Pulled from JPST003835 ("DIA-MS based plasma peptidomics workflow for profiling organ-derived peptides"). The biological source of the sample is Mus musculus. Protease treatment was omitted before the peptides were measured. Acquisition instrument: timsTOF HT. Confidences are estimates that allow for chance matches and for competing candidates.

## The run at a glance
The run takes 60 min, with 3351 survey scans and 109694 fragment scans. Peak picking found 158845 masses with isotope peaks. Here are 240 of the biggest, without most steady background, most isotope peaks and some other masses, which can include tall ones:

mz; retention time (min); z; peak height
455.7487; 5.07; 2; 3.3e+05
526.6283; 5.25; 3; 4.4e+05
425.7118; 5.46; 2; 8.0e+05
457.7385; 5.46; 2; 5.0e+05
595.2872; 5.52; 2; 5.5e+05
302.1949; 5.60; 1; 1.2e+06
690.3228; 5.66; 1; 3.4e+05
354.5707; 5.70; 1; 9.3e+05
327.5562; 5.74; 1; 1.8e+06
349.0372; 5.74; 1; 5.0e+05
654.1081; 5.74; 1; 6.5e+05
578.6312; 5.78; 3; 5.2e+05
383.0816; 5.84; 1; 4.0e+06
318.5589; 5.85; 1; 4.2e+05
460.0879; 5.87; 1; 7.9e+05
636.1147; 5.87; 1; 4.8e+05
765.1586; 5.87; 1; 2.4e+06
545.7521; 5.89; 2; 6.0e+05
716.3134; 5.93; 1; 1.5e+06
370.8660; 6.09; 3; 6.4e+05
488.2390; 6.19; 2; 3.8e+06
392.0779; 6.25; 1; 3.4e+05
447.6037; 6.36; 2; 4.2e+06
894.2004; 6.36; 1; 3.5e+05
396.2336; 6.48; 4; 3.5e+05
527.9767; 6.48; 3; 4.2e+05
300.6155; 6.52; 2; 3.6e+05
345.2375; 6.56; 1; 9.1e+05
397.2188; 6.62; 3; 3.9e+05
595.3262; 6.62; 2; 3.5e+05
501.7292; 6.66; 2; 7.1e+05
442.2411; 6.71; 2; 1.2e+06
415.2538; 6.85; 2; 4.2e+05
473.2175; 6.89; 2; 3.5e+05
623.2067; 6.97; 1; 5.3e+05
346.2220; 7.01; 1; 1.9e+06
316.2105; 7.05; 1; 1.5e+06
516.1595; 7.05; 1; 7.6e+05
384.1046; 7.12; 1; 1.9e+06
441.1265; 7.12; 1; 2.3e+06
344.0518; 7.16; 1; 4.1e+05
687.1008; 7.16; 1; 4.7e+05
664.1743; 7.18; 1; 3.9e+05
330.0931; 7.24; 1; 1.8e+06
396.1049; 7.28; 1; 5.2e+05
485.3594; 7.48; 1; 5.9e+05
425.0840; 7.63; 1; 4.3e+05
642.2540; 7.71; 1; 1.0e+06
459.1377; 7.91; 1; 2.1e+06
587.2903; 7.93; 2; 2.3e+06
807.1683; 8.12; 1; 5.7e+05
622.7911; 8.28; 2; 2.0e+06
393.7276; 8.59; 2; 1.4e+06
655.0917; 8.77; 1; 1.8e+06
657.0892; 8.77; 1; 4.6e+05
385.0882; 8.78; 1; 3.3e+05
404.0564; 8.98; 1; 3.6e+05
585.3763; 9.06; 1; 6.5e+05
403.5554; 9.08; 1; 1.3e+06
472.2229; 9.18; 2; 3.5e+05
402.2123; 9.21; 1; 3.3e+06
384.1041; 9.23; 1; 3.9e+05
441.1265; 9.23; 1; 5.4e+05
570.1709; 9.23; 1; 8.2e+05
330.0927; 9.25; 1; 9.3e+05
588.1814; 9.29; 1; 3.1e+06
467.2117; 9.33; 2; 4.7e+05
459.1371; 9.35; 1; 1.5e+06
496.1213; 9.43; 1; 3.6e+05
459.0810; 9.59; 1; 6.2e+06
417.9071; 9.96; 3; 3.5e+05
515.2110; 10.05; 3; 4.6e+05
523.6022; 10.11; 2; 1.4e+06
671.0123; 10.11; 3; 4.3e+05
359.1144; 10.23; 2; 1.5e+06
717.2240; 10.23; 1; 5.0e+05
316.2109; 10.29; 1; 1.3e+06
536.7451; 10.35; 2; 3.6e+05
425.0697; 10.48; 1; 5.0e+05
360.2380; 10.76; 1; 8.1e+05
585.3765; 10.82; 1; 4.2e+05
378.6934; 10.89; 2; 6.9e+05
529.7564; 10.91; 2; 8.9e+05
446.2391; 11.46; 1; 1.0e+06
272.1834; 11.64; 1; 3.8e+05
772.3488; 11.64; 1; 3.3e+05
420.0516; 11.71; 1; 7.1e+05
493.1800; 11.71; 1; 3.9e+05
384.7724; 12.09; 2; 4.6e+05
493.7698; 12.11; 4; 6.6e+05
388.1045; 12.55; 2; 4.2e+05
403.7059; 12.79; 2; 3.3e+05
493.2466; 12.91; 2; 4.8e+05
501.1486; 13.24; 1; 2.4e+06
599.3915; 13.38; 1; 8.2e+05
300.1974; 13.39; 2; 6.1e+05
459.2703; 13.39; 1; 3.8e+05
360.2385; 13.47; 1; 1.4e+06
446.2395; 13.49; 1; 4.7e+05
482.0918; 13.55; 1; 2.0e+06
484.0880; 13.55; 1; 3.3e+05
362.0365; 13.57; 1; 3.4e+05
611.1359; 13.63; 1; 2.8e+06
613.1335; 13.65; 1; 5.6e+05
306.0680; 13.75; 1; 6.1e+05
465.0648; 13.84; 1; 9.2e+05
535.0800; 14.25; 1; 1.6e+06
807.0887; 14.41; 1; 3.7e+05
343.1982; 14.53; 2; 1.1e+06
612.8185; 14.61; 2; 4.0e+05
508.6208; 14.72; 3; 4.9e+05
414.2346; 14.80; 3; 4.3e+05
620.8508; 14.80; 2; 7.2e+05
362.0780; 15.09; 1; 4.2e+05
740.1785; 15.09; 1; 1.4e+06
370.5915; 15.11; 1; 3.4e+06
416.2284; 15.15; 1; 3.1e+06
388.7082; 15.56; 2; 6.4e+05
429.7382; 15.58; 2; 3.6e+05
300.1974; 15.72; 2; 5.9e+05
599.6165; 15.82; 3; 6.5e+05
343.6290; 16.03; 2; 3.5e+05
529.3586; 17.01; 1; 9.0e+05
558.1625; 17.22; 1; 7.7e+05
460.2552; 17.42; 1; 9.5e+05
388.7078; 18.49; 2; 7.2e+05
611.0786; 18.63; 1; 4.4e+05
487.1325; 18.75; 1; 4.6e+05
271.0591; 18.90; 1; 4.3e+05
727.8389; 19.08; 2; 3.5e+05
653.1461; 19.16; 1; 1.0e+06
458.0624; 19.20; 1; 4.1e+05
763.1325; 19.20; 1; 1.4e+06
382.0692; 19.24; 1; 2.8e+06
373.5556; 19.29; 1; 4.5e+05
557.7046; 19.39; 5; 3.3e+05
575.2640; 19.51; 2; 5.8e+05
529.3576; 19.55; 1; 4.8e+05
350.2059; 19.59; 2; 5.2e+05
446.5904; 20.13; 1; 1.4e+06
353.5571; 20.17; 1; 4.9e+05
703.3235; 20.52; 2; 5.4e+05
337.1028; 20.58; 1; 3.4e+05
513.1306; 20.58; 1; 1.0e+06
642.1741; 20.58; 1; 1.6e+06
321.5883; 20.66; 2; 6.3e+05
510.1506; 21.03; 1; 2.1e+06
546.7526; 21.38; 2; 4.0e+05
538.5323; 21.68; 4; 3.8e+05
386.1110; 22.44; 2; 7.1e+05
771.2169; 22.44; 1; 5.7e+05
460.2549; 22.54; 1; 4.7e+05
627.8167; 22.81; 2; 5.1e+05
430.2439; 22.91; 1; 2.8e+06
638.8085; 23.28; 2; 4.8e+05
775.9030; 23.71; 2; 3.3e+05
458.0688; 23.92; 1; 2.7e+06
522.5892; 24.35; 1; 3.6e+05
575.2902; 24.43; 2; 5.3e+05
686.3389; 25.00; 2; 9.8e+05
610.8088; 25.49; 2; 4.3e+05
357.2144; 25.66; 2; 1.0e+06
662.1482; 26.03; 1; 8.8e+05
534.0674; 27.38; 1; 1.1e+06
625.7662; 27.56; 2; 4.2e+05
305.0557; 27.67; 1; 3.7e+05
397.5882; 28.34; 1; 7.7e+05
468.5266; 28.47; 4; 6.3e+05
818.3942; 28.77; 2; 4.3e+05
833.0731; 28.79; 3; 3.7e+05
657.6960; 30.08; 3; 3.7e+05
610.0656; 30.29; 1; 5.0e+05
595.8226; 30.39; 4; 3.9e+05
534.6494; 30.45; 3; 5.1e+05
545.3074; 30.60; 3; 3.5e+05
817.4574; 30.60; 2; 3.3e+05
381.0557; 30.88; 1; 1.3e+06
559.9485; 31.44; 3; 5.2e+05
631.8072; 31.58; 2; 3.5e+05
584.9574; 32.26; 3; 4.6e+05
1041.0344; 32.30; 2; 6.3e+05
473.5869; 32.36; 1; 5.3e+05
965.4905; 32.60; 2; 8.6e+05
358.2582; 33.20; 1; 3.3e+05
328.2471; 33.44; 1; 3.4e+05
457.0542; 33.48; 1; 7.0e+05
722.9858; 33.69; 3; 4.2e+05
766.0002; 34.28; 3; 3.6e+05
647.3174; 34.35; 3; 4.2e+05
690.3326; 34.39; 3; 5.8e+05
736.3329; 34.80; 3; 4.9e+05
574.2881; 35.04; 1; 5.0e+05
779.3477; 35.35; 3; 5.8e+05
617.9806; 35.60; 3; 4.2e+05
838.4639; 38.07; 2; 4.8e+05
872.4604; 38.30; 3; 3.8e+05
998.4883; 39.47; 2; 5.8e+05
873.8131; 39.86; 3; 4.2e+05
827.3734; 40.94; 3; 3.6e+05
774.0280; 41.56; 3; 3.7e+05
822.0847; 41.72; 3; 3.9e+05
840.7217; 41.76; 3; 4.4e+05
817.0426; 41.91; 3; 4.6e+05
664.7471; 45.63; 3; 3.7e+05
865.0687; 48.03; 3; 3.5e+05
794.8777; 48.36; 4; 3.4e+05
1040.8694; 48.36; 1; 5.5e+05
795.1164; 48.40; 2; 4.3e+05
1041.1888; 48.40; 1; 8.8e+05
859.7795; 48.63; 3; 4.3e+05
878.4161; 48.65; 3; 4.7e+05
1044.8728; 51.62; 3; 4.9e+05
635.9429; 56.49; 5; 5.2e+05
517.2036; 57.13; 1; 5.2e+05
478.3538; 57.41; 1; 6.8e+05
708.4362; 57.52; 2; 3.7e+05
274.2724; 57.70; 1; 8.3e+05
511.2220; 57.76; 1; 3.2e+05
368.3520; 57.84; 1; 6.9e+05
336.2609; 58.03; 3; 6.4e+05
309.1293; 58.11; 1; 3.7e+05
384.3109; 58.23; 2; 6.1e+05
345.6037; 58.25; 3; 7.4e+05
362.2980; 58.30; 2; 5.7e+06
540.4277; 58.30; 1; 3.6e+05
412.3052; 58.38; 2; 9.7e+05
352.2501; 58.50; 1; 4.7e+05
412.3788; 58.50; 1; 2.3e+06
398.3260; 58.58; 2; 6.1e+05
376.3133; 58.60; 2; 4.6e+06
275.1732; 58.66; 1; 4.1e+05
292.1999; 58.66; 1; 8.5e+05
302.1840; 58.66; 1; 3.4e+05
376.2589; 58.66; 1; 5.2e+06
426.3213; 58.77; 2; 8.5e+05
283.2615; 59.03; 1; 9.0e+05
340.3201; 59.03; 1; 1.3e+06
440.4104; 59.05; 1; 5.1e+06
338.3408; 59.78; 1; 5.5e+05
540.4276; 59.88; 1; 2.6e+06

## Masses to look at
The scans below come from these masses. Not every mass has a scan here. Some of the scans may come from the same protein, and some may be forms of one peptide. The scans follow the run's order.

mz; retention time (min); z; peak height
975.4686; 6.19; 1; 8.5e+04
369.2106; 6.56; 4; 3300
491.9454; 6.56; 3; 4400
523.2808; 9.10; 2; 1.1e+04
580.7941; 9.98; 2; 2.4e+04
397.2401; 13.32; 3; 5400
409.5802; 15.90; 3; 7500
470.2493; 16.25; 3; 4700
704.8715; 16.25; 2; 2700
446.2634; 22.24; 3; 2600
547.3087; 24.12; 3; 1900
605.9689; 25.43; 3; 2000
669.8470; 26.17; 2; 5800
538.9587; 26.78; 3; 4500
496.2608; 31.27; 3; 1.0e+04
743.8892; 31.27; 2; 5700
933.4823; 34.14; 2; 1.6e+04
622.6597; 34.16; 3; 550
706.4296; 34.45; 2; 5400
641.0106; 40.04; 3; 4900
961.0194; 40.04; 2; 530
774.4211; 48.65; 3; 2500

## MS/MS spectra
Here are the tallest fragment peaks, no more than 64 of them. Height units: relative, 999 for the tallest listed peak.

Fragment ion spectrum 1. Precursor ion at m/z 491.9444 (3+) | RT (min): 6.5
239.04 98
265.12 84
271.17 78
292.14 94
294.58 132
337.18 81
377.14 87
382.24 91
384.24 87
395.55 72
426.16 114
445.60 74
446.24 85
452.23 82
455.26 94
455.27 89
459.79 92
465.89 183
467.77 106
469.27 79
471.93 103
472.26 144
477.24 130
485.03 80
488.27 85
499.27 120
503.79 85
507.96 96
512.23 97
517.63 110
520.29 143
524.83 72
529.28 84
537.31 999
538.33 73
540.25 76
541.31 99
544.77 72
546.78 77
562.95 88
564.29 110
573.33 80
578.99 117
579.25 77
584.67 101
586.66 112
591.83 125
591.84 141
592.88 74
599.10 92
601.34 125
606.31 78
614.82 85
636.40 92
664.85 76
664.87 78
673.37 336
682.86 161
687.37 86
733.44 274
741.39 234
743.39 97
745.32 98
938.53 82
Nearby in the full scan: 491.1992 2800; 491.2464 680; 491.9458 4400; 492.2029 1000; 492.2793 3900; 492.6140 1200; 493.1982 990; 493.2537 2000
Marked peaks: 537.31 y5, 733.44 y7, 541.31 y10 2+, 591.84 y11 2+, 673.37 y12 2+, 741.39 b6, 520.29 y5-NH3, 664.85 y12-NH3 2+, 606.31 b11-NH3 2+
Leading candidate: KYTYGKPVPGHVK - 99%

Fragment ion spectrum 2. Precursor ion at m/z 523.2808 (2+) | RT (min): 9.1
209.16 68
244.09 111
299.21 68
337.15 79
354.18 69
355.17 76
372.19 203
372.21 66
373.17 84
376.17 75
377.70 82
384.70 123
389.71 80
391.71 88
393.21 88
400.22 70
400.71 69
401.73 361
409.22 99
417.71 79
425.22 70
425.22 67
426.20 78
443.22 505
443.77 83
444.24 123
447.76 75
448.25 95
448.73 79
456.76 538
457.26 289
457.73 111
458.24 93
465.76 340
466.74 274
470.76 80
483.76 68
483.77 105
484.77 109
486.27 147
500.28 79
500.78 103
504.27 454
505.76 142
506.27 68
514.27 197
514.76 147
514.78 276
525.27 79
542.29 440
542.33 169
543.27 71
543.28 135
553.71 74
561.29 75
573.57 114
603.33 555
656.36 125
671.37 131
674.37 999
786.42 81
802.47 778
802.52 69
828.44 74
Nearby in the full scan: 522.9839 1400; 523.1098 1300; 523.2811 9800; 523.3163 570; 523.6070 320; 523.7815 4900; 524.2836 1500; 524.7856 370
Marked peaks: 376.17 y3, 504.27 y4, 603.33 y5, 674.37 y6, 802.47 y7, 401.73 y7 2+, 465.76 y8 2+, 244.09 b2, 372.19 b3, 443.22 b4, 542.29 b5, 393.21 b7 2+, 457.73 b8 2+, 656.36 y6-H2O, 456.76 y8-H2O 2+, 457.26 y8-NH3 2+, 354.18 b3-H2O, 425.22 b4-H2O, 426.20 b4-NH3, 525.27 b5-NH3, 384.70 b7-NH3 2+, 448.73 b8-H2O 2+, 514.27 p-H2O 2+, 514.76 p-NH3 2+, 299.21 int KAV, 373.17 int KDE
Leading candidate: DQKAVKDEL - 99%

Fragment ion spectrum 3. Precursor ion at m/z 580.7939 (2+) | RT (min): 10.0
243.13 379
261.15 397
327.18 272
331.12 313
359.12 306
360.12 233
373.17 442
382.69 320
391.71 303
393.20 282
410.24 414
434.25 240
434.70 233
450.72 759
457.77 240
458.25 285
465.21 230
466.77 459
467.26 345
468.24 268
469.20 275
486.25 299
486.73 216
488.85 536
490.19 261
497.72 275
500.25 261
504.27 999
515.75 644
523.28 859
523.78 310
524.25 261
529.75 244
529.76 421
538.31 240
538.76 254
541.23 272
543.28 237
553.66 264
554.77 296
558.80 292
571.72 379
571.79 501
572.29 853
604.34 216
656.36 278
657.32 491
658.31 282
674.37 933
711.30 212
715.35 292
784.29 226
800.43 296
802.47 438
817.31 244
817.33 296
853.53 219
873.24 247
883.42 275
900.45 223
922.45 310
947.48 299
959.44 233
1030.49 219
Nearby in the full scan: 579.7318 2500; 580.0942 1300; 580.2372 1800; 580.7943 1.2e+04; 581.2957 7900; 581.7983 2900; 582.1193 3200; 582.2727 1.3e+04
Against scan 2, this peptide measures about 115.03 Da heavier. Shared peaks include scan 2's y4, y6 and y7. Shifted by that mass, divided by the ion's charge: that scan's b2 to 359.12 (b3 here), b5 to 657.32 (b6 here), b7 2+ to 450.72 (b8 2+ here), y8 2+ to 523.28 (y9 2+ here).
Marked peaks: 504.27 y4, 674.37 y6, 802.47 y7, 523.28 y9 2+, 359.12 b3, 657.32 b6, 393.20 b7 2+, 900.45 b8, 450.72 b8 2+, 243.13 y2-H2O, 486.25 y4-H2O, 656.36 y6-H2O, 469.20 b4-H2O, 541.23 b5-NH3, 883.42 b8-NH3, 331.12 a3, 571.79 p-H2O 2+, 572.29 p-NH3 2+, 373.17 int KDE
Leading candidate: DDQKAVKDEL - 99%

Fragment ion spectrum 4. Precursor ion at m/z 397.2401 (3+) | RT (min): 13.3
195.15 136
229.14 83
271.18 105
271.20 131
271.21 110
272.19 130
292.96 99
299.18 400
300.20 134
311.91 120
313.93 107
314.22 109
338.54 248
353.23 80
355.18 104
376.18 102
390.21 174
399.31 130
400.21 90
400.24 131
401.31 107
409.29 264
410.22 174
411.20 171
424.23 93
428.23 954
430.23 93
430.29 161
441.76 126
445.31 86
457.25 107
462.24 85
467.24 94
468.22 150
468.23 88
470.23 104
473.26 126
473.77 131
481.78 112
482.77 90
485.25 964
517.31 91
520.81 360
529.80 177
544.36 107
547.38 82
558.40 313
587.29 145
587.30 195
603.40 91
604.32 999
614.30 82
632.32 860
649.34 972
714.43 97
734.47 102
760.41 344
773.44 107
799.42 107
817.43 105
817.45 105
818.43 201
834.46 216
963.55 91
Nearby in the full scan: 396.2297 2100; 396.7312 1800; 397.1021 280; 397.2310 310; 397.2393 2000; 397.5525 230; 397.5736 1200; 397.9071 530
Marked peaks: 430.29 y4, 558.40 y5, 353.23 y6 2+, 481.78 y9 2+, 517.31 y10 2+, 299.18 b3, 428.23 b4, 485.25 b5, 632.32 b6, 760.41 b7, 817.43 b8, 473.26 b9 2+, 529.80 b10 2+, 410.22 b4-H2O, 411.20 b4-NH3, 467.24 b5-H2O, 468.22 b5-NH3, 614.30 b6-H2O, 799.42 b8-H2O, 400.21 b8-H2O 2+, 520.81 b10-H2O 2+, 271.18 a3, 457.25 a5, 604.32 a6, 314.22 int KGK, 390.21 int GFKG, 462.24 int EGFK
Leading candidate: RAAEGFKGKIL - 99%

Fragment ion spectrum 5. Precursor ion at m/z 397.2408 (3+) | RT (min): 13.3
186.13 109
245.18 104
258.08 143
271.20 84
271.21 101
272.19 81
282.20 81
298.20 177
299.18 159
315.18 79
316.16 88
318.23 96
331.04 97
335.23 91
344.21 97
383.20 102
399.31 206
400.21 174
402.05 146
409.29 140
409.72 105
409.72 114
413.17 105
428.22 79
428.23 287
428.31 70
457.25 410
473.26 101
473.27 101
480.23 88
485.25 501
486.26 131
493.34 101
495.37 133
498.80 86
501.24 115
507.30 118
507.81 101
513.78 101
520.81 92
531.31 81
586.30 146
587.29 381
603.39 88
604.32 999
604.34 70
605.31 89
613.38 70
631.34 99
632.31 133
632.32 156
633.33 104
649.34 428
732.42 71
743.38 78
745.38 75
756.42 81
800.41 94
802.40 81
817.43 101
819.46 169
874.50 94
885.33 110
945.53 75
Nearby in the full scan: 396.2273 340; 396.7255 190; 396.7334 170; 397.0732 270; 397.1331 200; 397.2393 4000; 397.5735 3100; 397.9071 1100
The same precursor as scan 4 and at about the same time. Shared peaks include scan 4's b3, b4, b5, b6, b8 and b9 2+.
Marked peaks: 245.18 y2, 299.18 b3, 428.23 b4, 485.25 b5, 632.31 b6, 817.43 b8, 945.53 b9, 473.27 b9 2+, 874.50 y8-NH3, 743.38 b7-NH3, 800.41 b8-NH3, 520.81 b10-H2O 2+, 457.25 a5, 604.32 a6
Leading candidate: RAAEGFKGKIL - 99%

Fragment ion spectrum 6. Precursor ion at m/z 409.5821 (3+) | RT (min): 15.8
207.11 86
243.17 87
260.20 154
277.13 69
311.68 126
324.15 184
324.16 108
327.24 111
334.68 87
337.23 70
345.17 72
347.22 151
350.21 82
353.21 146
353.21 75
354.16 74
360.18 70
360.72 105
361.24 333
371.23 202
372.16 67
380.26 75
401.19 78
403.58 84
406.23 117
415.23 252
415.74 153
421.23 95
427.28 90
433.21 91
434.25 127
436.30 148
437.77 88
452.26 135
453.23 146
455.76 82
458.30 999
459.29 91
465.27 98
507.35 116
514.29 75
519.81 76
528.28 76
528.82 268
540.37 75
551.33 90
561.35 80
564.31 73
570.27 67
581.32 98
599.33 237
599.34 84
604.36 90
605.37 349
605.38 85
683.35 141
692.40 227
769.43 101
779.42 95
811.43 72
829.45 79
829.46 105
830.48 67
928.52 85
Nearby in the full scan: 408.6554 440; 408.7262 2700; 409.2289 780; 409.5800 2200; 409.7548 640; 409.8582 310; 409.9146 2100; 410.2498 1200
Marked peaks: 260.20 y2, 361.24 y3, 458.30 y4, 605.37 y5, 692.40 y6, 829.46 y7, 415.23 y7 2+, 928.52 y8, 528.82 y9 2+, 311.68 b6 2+, 769.43 b7, 243.17 y2-NH3, 811.43 y7-H2O, 406.23 y7-H2O 2+, 455.76 y8-H2O 2+, 519.81 y9-H2O 2+, 380.26 b4-H2O, 604.36 b6-H2O, 403.58 p-H2O 3+, 327.24 int VKV, 354.16 int HSF-H2O, 372.16 int HSF, 433.21 int SFPT, 452.26 int KVHS
Leading candidate: AVKVHSFPTLK - 99%

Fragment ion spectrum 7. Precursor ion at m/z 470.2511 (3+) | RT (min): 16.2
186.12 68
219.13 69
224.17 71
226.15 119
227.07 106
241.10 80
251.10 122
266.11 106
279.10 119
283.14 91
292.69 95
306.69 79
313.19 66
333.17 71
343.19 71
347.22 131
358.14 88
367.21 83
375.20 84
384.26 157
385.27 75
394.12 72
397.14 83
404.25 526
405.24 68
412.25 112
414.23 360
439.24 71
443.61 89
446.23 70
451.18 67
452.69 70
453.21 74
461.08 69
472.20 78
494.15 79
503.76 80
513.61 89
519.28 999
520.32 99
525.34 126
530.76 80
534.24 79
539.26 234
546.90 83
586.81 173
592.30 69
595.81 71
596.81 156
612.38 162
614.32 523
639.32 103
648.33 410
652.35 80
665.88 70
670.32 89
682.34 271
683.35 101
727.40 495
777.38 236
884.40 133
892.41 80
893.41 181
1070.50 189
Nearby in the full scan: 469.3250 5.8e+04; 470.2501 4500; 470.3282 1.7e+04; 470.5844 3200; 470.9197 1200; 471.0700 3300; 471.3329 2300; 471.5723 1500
Marked peaks: 219.13 y2, 347.22 y3, 404.25 y4, 519.28 y5, 682.34 y6, 884.40 y8, 1070.50 y10, 648.33 y12 2+, 525.34 b5, 612.38 b6, 306.69 b6 2+, 727.40 b7, 595.81 b11 2+, 652.35 b12 2+, 639.32 y12-H2O 2+, 586.81 b11-H2O 2+, 186.12 int GK, 251.10 int DY-CO, 279.10 int DY, 313.19 int PKS, 394.12 int DYD, 614.32 int PKSVSD
Leading candidate: LPKSVSDYDGKLS - 99%

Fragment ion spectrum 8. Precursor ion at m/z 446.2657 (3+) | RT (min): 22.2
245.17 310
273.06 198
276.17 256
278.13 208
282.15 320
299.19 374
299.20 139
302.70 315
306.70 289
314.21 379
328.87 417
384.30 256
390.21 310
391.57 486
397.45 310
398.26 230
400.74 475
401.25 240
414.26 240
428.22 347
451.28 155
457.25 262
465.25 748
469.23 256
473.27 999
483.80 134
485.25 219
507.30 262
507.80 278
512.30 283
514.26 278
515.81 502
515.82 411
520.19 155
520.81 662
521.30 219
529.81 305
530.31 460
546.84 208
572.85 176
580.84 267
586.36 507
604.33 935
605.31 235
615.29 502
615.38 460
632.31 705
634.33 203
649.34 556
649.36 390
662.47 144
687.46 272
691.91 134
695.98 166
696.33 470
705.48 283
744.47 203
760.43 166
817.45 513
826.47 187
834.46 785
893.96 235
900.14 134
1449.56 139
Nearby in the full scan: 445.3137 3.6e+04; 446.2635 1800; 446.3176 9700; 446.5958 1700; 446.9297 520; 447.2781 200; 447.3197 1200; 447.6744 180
Against scan 5, this peptide measures about 147.07 Da heavier. The peaks in common include that scan's b3, b4, b5, b6, b8 and b9 2+.
Marked peaks: 705.48 y6, 299.19 b3, 428.22 b4, 485.25 b5, 632.31 b6, 760.43 b7, 817.45 b8, 473.27 b9 2+, 529.81 b10 2+, 586.36 b11 2+, 615.29 b6-NH3, 520.81 b10-H2O 2+, 521.30 b10-NH3 2+, 604.33 a6
Leading candidate: RAAEGFKGKILF - 99%

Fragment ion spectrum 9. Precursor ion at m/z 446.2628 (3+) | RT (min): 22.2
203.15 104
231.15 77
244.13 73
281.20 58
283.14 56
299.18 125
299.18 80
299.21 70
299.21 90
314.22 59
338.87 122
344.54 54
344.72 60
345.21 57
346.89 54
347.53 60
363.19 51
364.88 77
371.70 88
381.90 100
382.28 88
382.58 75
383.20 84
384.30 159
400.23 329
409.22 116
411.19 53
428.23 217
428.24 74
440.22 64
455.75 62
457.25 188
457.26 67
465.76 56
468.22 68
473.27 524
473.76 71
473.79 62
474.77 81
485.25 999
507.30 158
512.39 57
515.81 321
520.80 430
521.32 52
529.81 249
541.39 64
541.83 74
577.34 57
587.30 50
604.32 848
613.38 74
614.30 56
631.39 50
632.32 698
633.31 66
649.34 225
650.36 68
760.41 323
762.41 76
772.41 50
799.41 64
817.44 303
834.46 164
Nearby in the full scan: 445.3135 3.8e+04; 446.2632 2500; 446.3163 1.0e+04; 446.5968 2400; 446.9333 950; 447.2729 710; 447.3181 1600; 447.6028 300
The same precursor as scan 8 and at about the same time. The peaks in common include scan 8's b3, b4, b5, b6, b7, b8, b9 2+ and b10 2+.
Marked peaks: 299.18 b3, 428.23 b4, 485.25 b5, 632.32 b6, 760.41 b7, 817.44 b8, 409.22 b8 2+, 473.27 b9 2+, 529.81 b10 2+, 344.72 y6-NH3 2+, 411.19 b4-NH3, 468.22 b5-NH3, 614.30 b6-H2O, 371.70 b7-H2O 2+, 799.41 b8-H2O, 520.80 b10-H2O 2+, 577.34 b11-H2O 2+, 457.25 a5, 604.32 a6, 299.21 int GKI
Leading candidate: RAAEGFKGKILF - 99%

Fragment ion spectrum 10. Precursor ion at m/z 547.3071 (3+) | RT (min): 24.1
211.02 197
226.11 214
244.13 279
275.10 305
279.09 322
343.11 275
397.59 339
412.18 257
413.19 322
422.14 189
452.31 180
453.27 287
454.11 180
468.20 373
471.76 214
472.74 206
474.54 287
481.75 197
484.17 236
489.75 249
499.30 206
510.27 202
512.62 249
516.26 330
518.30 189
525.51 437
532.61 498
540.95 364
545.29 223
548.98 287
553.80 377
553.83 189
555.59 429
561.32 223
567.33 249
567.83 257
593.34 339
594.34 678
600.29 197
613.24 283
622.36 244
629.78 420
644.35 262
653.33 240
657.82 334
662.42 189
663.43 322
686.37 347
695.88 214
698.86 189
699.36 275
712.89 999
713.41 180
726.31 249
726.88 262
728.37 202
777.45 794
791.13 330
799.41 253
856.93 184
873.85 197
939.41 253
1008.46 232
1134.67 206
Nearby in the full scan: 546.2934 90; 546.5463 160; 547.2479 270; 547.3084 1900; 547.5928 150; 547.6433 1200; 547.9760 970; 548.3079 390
Marked peaks: 662.42 y6, 777.45 y7, 453.27 y8 2+, 567.33 y10 2+, 712.89 y12 2+, 518.30 y13 3+, 489.75 b8 2+, 622.36 y11-H2O 2+, 567.83 y10 2+ isotope
Leading candidate: SKYQLDKDGVVLFK - 90%

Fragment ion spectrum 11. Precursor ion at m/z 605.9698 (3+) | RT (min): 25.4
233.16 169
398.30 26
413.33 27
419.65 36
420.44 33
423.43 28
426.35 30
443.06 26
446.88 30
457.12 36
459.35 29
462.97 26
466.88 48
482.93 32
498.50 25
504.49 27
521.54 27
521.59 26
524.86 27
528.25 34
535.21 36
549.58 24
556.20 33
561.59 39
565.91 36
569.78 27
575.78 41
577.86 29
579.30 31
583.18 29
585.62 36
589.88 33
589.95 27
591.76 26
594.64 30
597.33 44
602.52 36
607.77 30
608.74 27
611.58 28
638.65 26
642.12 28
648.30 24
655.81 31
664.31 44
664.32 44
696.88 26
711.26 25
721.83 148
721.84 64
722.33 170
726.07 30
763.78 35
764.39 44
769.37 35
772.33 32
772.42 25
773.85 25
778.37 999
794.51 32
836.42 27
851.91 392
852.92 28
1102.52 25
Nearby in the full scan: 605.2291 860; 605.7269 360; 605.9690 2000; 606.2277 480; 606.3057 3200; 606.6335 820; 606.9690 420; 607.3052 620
Marked peaks: 772.42 y6, 664.31 y11 2+, 721.83 y12 2+, 851.91 y14 2+, 721.84 b12 2+, 778.37 b13 2+, 655.81 y11-NH3 2+, 769.37 b13-H2O 2+, 233.16 a2, 722.33 y12 2+ isotope
Leading candidate: IFIDSDHTDNQRILE - 90%

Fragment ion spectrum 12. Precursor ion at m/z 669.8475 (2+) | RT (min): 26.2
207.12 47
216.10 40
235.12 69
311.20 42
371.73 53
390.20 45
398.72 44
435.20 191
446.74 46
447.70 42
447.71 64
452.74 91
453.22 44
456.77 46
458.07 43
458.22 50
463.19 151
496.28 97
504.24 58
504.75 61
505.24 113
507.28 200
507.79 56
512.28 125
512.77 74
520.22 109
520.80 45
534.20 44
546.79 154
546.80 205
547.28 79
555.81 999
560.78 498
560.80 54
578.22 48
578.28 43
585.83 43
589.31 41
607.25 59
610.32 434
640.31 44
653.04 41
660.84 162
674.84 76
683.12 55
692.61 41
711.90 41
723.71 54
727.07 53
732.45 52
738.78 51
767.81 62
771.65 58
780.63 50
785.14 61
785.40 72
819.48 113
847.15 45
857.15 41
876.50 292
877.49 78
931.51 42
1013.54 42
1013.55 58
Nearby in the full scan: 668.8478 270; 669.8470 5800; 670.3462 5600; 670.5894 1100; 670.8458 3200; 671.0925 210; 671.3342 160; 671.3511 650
Marked peaks: 732.45 y6, 819.48 y7, 876.50 y8, 1013.55 y9, 507.28 y9 2+, 555.81 y10 2+, 463.19 b4, 520.22 b5, 607.25 b6, 447.70 b8 2+, 504.24 b9 2+, 560.78 b10 2+, 610.32 b11 2+, 546.80 y10-H2O 2+, 435.20 a4, 660.84 p-H2O 2+, 207.12 int PH-CO, 235.12 int PH
Leading candidate: (+42.01)-GEPHGSMRILVT - 99%

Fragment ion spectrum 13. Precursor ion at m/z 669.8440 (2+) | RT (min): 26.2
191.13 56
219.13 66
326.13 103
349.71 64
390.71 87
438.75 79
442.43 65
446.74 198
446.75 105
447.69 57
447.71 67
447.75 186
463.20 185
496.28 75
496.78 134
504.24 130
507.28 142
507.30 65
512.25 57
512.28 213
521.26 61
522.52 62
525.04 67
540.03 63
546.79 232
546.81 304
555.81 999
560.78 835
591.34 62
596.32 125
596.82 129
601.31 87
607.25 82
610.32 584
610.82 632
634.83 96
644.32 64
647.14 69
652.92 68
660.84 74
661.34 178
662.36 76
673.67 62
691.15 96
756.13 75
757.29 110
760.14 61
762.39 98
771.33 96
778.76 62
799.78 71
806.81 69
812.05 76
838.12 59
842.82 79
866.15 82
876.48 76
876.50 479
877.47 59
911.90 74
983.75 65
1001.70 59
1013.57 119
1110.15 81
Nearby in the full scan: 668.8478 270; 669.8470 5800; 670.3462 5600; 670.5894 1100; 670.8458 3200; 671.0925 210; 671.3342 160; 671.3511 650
Same precursor as scan 12 and at about the same time. Recurring here: scan 12's b8 2+, b9 2+, b10 2+, b11 2+, y8, y9, y9 2+ and y10 2+.
Marked peaks: 219.13 y2, 876.50 y8, 438.75 y8 2+, 1013.57 y9, 507.28 y9 2+, 555.81 y10 2+, 326.13 b3, 463.20 b4, 607.25 b6, 447.69 b8 2+, 504.24 b9 2+, 560.78 b10 2+, 610.32 b11 2+, 546.81 y10-H2O 2+, 601.31 b11-H2O 2+, 660.84 p-H2O 2+, 661.34 p-NH3 2+, 610.82 b11 2+ isotope
Leading candidate: (+42.01)-GEPHGSMRILVT - 99%

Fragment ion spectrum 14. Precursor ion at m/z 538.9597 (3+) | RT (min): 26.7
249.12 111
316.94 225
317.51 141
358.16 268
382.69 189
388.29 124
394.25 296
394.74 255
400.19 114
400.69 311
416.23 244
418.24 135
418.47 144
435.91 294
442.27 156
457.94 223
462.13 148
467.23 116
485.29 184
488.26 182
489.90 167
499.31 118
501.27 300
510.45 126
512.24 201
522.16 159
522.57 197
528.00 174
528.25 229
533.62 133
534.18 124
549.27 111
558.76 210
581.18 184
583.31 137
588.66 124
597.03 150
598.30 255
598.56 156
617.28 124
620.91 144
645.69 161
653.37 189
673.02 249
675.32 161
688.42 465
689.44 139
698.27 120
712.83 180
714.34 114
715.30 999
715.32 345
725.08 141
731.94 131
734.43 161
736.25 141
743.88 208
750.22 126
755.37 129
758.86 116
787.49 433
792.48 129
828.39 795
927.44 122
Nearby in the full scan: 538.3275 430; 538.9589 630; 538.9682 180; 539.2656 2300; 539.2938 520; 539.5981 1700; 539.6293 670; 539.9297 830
Marked peaks: 388.29 y3, 688.42 y5, 787.49 y6, 715.30 b7, 358.16 b7 2+, 828.39 b8, 442.27 y7-NH3 2+, 467.23 b5-H2O, 698.27 b7-NH3, 512.24 b10-H2O 2+
Leading candidate: AGREADDIVNWLKK - 90%

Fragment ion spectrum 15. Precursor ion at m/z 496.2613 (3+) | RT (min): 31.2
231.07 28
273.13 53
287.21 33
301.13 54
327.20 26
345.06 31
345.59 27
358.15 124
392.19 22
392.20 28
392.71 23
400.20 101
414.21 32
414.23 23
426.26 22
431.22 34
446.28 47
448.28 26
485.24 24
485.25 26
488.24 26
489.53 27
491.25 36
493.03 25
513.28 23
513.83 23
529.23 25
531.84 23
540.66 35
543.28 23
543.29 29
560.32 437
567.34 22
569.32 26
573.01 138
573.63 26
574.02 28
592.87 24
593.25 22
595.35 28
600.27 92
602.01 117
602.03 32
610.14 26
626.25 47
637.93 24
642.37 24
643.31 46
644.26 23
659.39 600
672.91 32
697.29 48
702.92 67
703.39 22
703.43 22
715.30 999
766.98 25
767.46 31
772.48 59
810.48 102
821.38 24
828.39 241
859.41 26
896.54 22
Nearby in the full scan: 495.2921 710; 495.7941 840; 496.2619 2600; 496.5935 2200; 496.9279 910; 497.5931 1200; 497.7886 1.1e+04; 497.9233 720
Against scan 14, the neutral mass is about 128.10 Da lighter. Recurring here: that scan's b7, b7 2+ and b8. Moved by the same mass: scan 14's y5 to 560.32 (y4 here), y6 to 659.39 (y5 here).
Marked peaks: 446.28 y3, 560.32 y4, 659.39 y5, 772.48 y6, 414.21 b4, 485.24 b5, 600.27 b6, 715.30 b7, 358.15 b7 2+, 828.39 b8, 543.29 y4-NH3, 642.37 y5-NH3, 697.29 b7-H2O, 301.13 int NW, 327.20 int IVN, 400.20 int VNW, 513.28 int IVNW
Leading candidate: AGREADDIVNWLK - 99%

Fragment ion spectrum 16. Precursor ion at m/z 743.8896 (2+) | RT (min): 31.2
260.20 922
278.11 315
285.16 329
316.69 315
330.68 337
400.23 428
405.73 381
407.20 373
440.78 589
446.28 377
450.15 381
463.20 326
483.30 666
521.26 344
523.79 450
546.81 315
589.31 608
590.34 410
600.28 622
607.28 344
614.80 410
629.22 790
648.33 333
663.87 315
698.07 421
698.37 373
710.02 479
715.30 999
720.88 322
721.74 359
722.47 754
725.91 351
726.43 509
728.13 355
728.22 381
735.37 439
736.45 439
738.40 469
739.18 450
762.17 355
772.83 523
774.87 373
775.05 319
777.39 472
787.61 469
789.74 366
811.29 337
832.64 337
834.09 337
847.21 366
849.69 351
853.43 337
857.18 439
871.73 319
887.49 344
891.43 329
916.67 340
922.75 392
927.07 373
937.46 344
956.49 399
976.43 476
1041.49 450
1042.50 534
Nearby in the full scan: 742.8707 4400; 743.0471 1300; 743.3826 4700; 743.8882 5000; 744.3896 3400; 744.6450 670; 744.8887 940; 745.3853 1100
Same neutral mass as scan 15, at another charge and at about the same time. Shared peaks include that scan's b6, b7 and y3.
Marked peaks: 260.20 y2, 446.28 y3, 887.49 y7, 285.16 b3, 600.28 b6, 715.30 b7, 1041.49 b10, 521.26 b10 2+, 735.37 p-NH3 2+, 1042.50 b10 isotope
Leading candidate: AGREADDIVNWLK - 90%

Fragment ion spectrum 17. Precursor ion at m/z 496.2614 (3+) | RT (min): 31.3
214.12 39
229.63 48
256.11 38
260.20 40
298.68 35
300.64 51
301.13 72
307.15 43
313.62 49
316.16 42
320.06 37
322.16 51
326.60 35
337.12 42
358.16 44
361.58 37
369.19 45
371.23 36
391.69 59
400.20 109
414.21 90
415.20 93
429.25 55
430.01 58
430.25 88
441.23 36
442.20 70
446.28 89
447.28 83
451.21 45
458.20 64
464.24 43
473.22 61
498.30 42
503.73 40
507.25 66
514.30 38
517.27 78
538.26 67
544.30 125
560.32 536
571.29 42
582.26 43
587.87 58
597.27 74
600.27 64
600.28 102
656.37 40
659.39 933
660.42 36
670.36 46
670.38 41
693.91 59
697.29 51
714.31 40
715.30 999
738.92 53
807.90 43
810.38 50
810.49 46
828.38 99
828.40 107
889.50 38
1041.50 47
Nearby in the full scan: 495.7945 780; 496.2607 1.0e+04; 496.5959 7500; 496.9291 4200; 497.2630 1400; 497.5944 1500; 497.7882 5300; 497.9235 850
The same precursor as scan 15 and at about the same time. Shared peaks include scan 15's b4, b6, b7, b7 2+, b8, y3, y4 and y5.
Marked peaks: 260.20 y2, 446.28 y3, 560.32 y4, 659.39 y5, 414.21 b4, 600.27 b6, 300.64 b6 2+, 715.30 b7, 358.16 b7 2+, 828.38 b8, 1041.50 b10, 429.25 y3-NH3, 582.26 b6-H2O, 697.29 b7-H2O, 810.38 b8-H2O, 301.13 int NW
Leading candidate: AGREADDIVNWLK - 99%

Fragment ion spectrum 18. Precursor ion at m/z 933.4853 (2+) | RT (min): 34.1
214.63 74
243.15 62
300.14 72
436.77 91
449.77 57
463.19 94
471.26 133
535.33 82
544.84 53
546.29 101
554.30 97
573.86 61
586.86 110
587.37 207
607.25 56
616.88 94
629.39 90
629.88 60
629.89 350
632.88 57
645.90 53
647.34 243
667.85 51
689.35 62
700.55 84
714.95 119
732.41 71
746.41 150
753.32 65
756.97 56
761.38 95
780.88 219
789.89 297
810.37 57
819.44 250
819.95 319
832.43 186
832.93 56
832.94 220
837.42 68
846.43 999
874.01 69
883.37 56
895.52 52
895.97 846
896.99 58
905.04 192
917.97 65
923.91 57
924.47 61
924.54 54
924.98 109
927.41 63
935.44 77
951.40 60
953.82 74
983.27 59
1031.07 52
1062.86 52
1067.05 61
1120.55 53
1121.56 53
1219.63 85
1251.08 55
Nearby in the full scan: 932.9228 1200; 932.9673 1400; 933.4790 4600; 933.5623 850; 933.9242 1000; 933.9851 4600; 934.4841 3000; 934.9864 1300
Against scan 12, the neutral mass is about 527.28 Da heavier. Shared peaks include scan 12's b4 and b6. Shifted by that mass, divided by the ion's charge: that scan's y10 2+ to 819.44 (y17 2+ here).
Marked peaks: 546.29 y7, 647.34 y8, 746.41 y9, 819.44 y17 2+, 463.19 b4, 607.25 b6, 1120.55 b10, 1219.63 b11, 689.35 b13 2+, 761.38 b15 2+, 789.89 b16 2+, 846.43 b17 2+, 895.97 b18 2+, 471.26 y6-H2O, 780.88 b16-H2O 2+, 837.42 b17-H2O 2+, 819.95 y17 2+ isotope, 1121.56 b10 isotope
Leading candidate: (+42.01)-GEPHGSMRILVTGGSGLVG - 99%

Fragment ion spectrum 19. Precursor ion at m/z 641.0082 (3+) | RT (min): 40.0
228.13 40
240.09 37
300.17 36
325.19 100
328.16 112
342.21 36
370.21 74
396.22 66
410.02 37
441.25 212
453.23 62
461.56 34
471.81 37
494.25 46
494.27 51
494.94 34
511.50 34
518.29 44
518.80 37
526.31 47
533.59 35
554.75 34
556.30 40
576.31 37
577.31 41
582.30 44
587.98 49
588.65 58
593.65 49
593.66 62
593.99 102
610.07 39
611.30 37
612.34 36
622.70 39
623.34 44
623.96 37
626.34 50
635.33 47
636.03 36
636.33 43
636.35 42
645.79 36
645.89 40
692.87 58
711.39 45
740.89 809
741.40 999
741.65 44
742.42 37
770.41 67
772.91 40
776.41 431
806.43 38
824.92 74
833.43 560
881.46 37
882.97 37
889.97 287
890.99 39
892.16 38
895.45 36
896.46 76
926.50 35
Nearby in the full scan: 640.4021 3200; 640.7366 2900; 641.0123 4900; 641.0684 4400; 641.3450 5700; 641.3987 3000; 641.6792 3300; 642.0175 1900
Marked peaks: 453.23 y3, 623.34 y5, 770.41 y6, 740.89 y12 2+, 776.41 y13 2+, 833.43 y14 2+, 889.97 y15 2+, 593.65 y15 3+, 370.21 b4, 441.25 b5, 518.80 b10 2+, 576.31 b11 2+, 824.92 y14-NH3 2+, 881.46 y15-NH3 2+, 342.21 a4, 635.33 p-NH3 3+, 396.22 int LNAP, 593.99 y15 3+ isotope, 741.40 y12 2+ isotope
Leading candidate: AALNAPIQRTDFGIFRM - 99%

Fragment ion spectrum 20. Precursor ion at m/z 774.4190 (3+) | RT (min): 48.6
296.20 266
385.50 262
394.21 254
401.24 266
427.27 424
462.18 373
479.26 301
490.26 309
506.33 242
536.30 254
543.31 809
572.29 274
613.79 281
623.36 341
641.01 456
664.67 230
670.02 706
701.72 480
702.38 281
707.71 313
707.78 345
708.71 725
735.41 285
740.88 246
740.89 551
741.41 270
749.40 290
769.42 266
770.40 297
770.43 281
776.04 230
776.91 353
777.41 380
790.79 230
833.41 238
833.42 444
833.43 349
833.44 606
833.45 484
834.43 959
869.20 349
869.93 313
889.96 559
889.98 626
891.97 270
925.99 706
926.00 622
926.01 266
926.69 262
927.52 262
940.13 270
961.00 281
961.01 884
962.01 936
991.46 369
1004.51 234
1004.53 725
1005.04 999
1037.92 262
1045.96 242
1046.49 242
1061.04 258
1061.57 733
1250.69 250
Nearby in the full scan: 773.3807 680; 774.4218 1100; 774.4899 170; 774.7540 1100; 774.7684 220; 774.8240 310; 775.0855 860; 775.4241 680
Compared with scan 19, this peptide measures about 400.23 Da heavier. The peaks in common include that scan's y6, y12 2+, y14 2+ and y15 2+. Shifted by that mass: that scan's b4 to 770.43 (b8 here).
Marked peaks: 770.40 y6, 740.89 y12 2+, 833.43 y14 2+, 889.98 y15 2+, 961.01 y17 2+, 1004.53 y18 2+, 670.02 y18 3+, 401.24 b4, 543.31 b6, 770.43 b8, 296.20 b3-H2O, 926.01 b18-H2O 2+
Leading candidate: LSLSAALNAPIQRTDFGIFRM - 90%

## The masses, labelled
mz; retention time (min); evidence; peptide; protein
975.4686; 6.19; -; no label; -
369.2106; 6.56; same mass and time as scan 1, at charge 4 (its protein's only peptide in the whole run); KYTYGKPVPGHVK; Mug1 (rests on one peptide)
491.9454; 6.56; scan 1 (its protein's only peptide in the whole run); KYTYGKPVPGHVK; Mug1 (rests on one peptide)
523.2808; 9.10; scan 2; DQKAVKDEL; P4hb
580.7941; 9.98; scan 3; DDQKAVKDEL; P4hb
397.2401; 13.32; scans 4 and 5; RAAEGFKGKIL; P4hb
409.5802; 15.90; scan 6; AVKVHSFPTLK; P4hb
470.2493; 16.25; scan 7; LPKSVSDYDGKLS; P4hb
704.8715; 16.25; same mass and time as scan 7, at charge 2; LPKSVSDYDGKLS; P4hb
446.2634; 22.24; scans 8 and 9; RAAEGFKGKILF; P4hb
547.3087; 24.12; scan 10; SKYQLDKDGVVLFK; P4hb
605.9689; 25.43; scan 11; IFIDSDHTDNQRILE; P4hb
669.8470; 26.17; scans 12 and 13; (+42.01)-GEPHGSMRILVT; Gfus
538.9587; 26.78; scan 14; AGREADDIVNWLKK; P4hb
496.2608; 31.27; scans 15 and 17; AGREADDIVNWLK; P4hb
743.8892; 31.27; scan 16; AGREADDIVNWLK; P4hb
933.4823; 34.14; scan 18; (+42.01)-GEPHGSMRILVTGGSGLVG; Gfus
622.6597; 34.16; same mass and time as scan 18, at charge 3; (+42.01)-GEPHGSMRILVTGGSGLVG; Gfus
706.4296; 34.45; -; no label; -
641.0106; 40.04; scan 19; AALNAPIQRTDFGIFRM; Mccc2
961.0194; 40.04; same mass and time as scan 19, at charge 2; AALNAPIQRTDFGIFRM; Mccc2
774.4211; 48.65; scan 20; LSLSAALNAPIQRTDFGIFRM; Mccc2

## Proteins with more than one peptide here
- Scans 2, 3, 4, 5, 6, 7, 8, 9, 10, 11, 14, 15, 16 and 17: 10 peptides of Protein disulfide-isomerase (P4hb, P09103). These scans cover residues 120-133, 196-209, 263-275, 279-305, 436-446 and 500-509 of its 509 residues.
- Scans 12, 13 and 18: 2 peptides of GDP-L-fucose synthase (Gfus, P23591). These scans cover residues 2-20 of its 321 residues.
- Scans 19 and 20: 2 peptides of Methylcrotonoyl-CoA carboxylase beta chain, mitochondrial (Mccc2, Q3ULD5). These scans cover residues 543-563 of its 563 residues.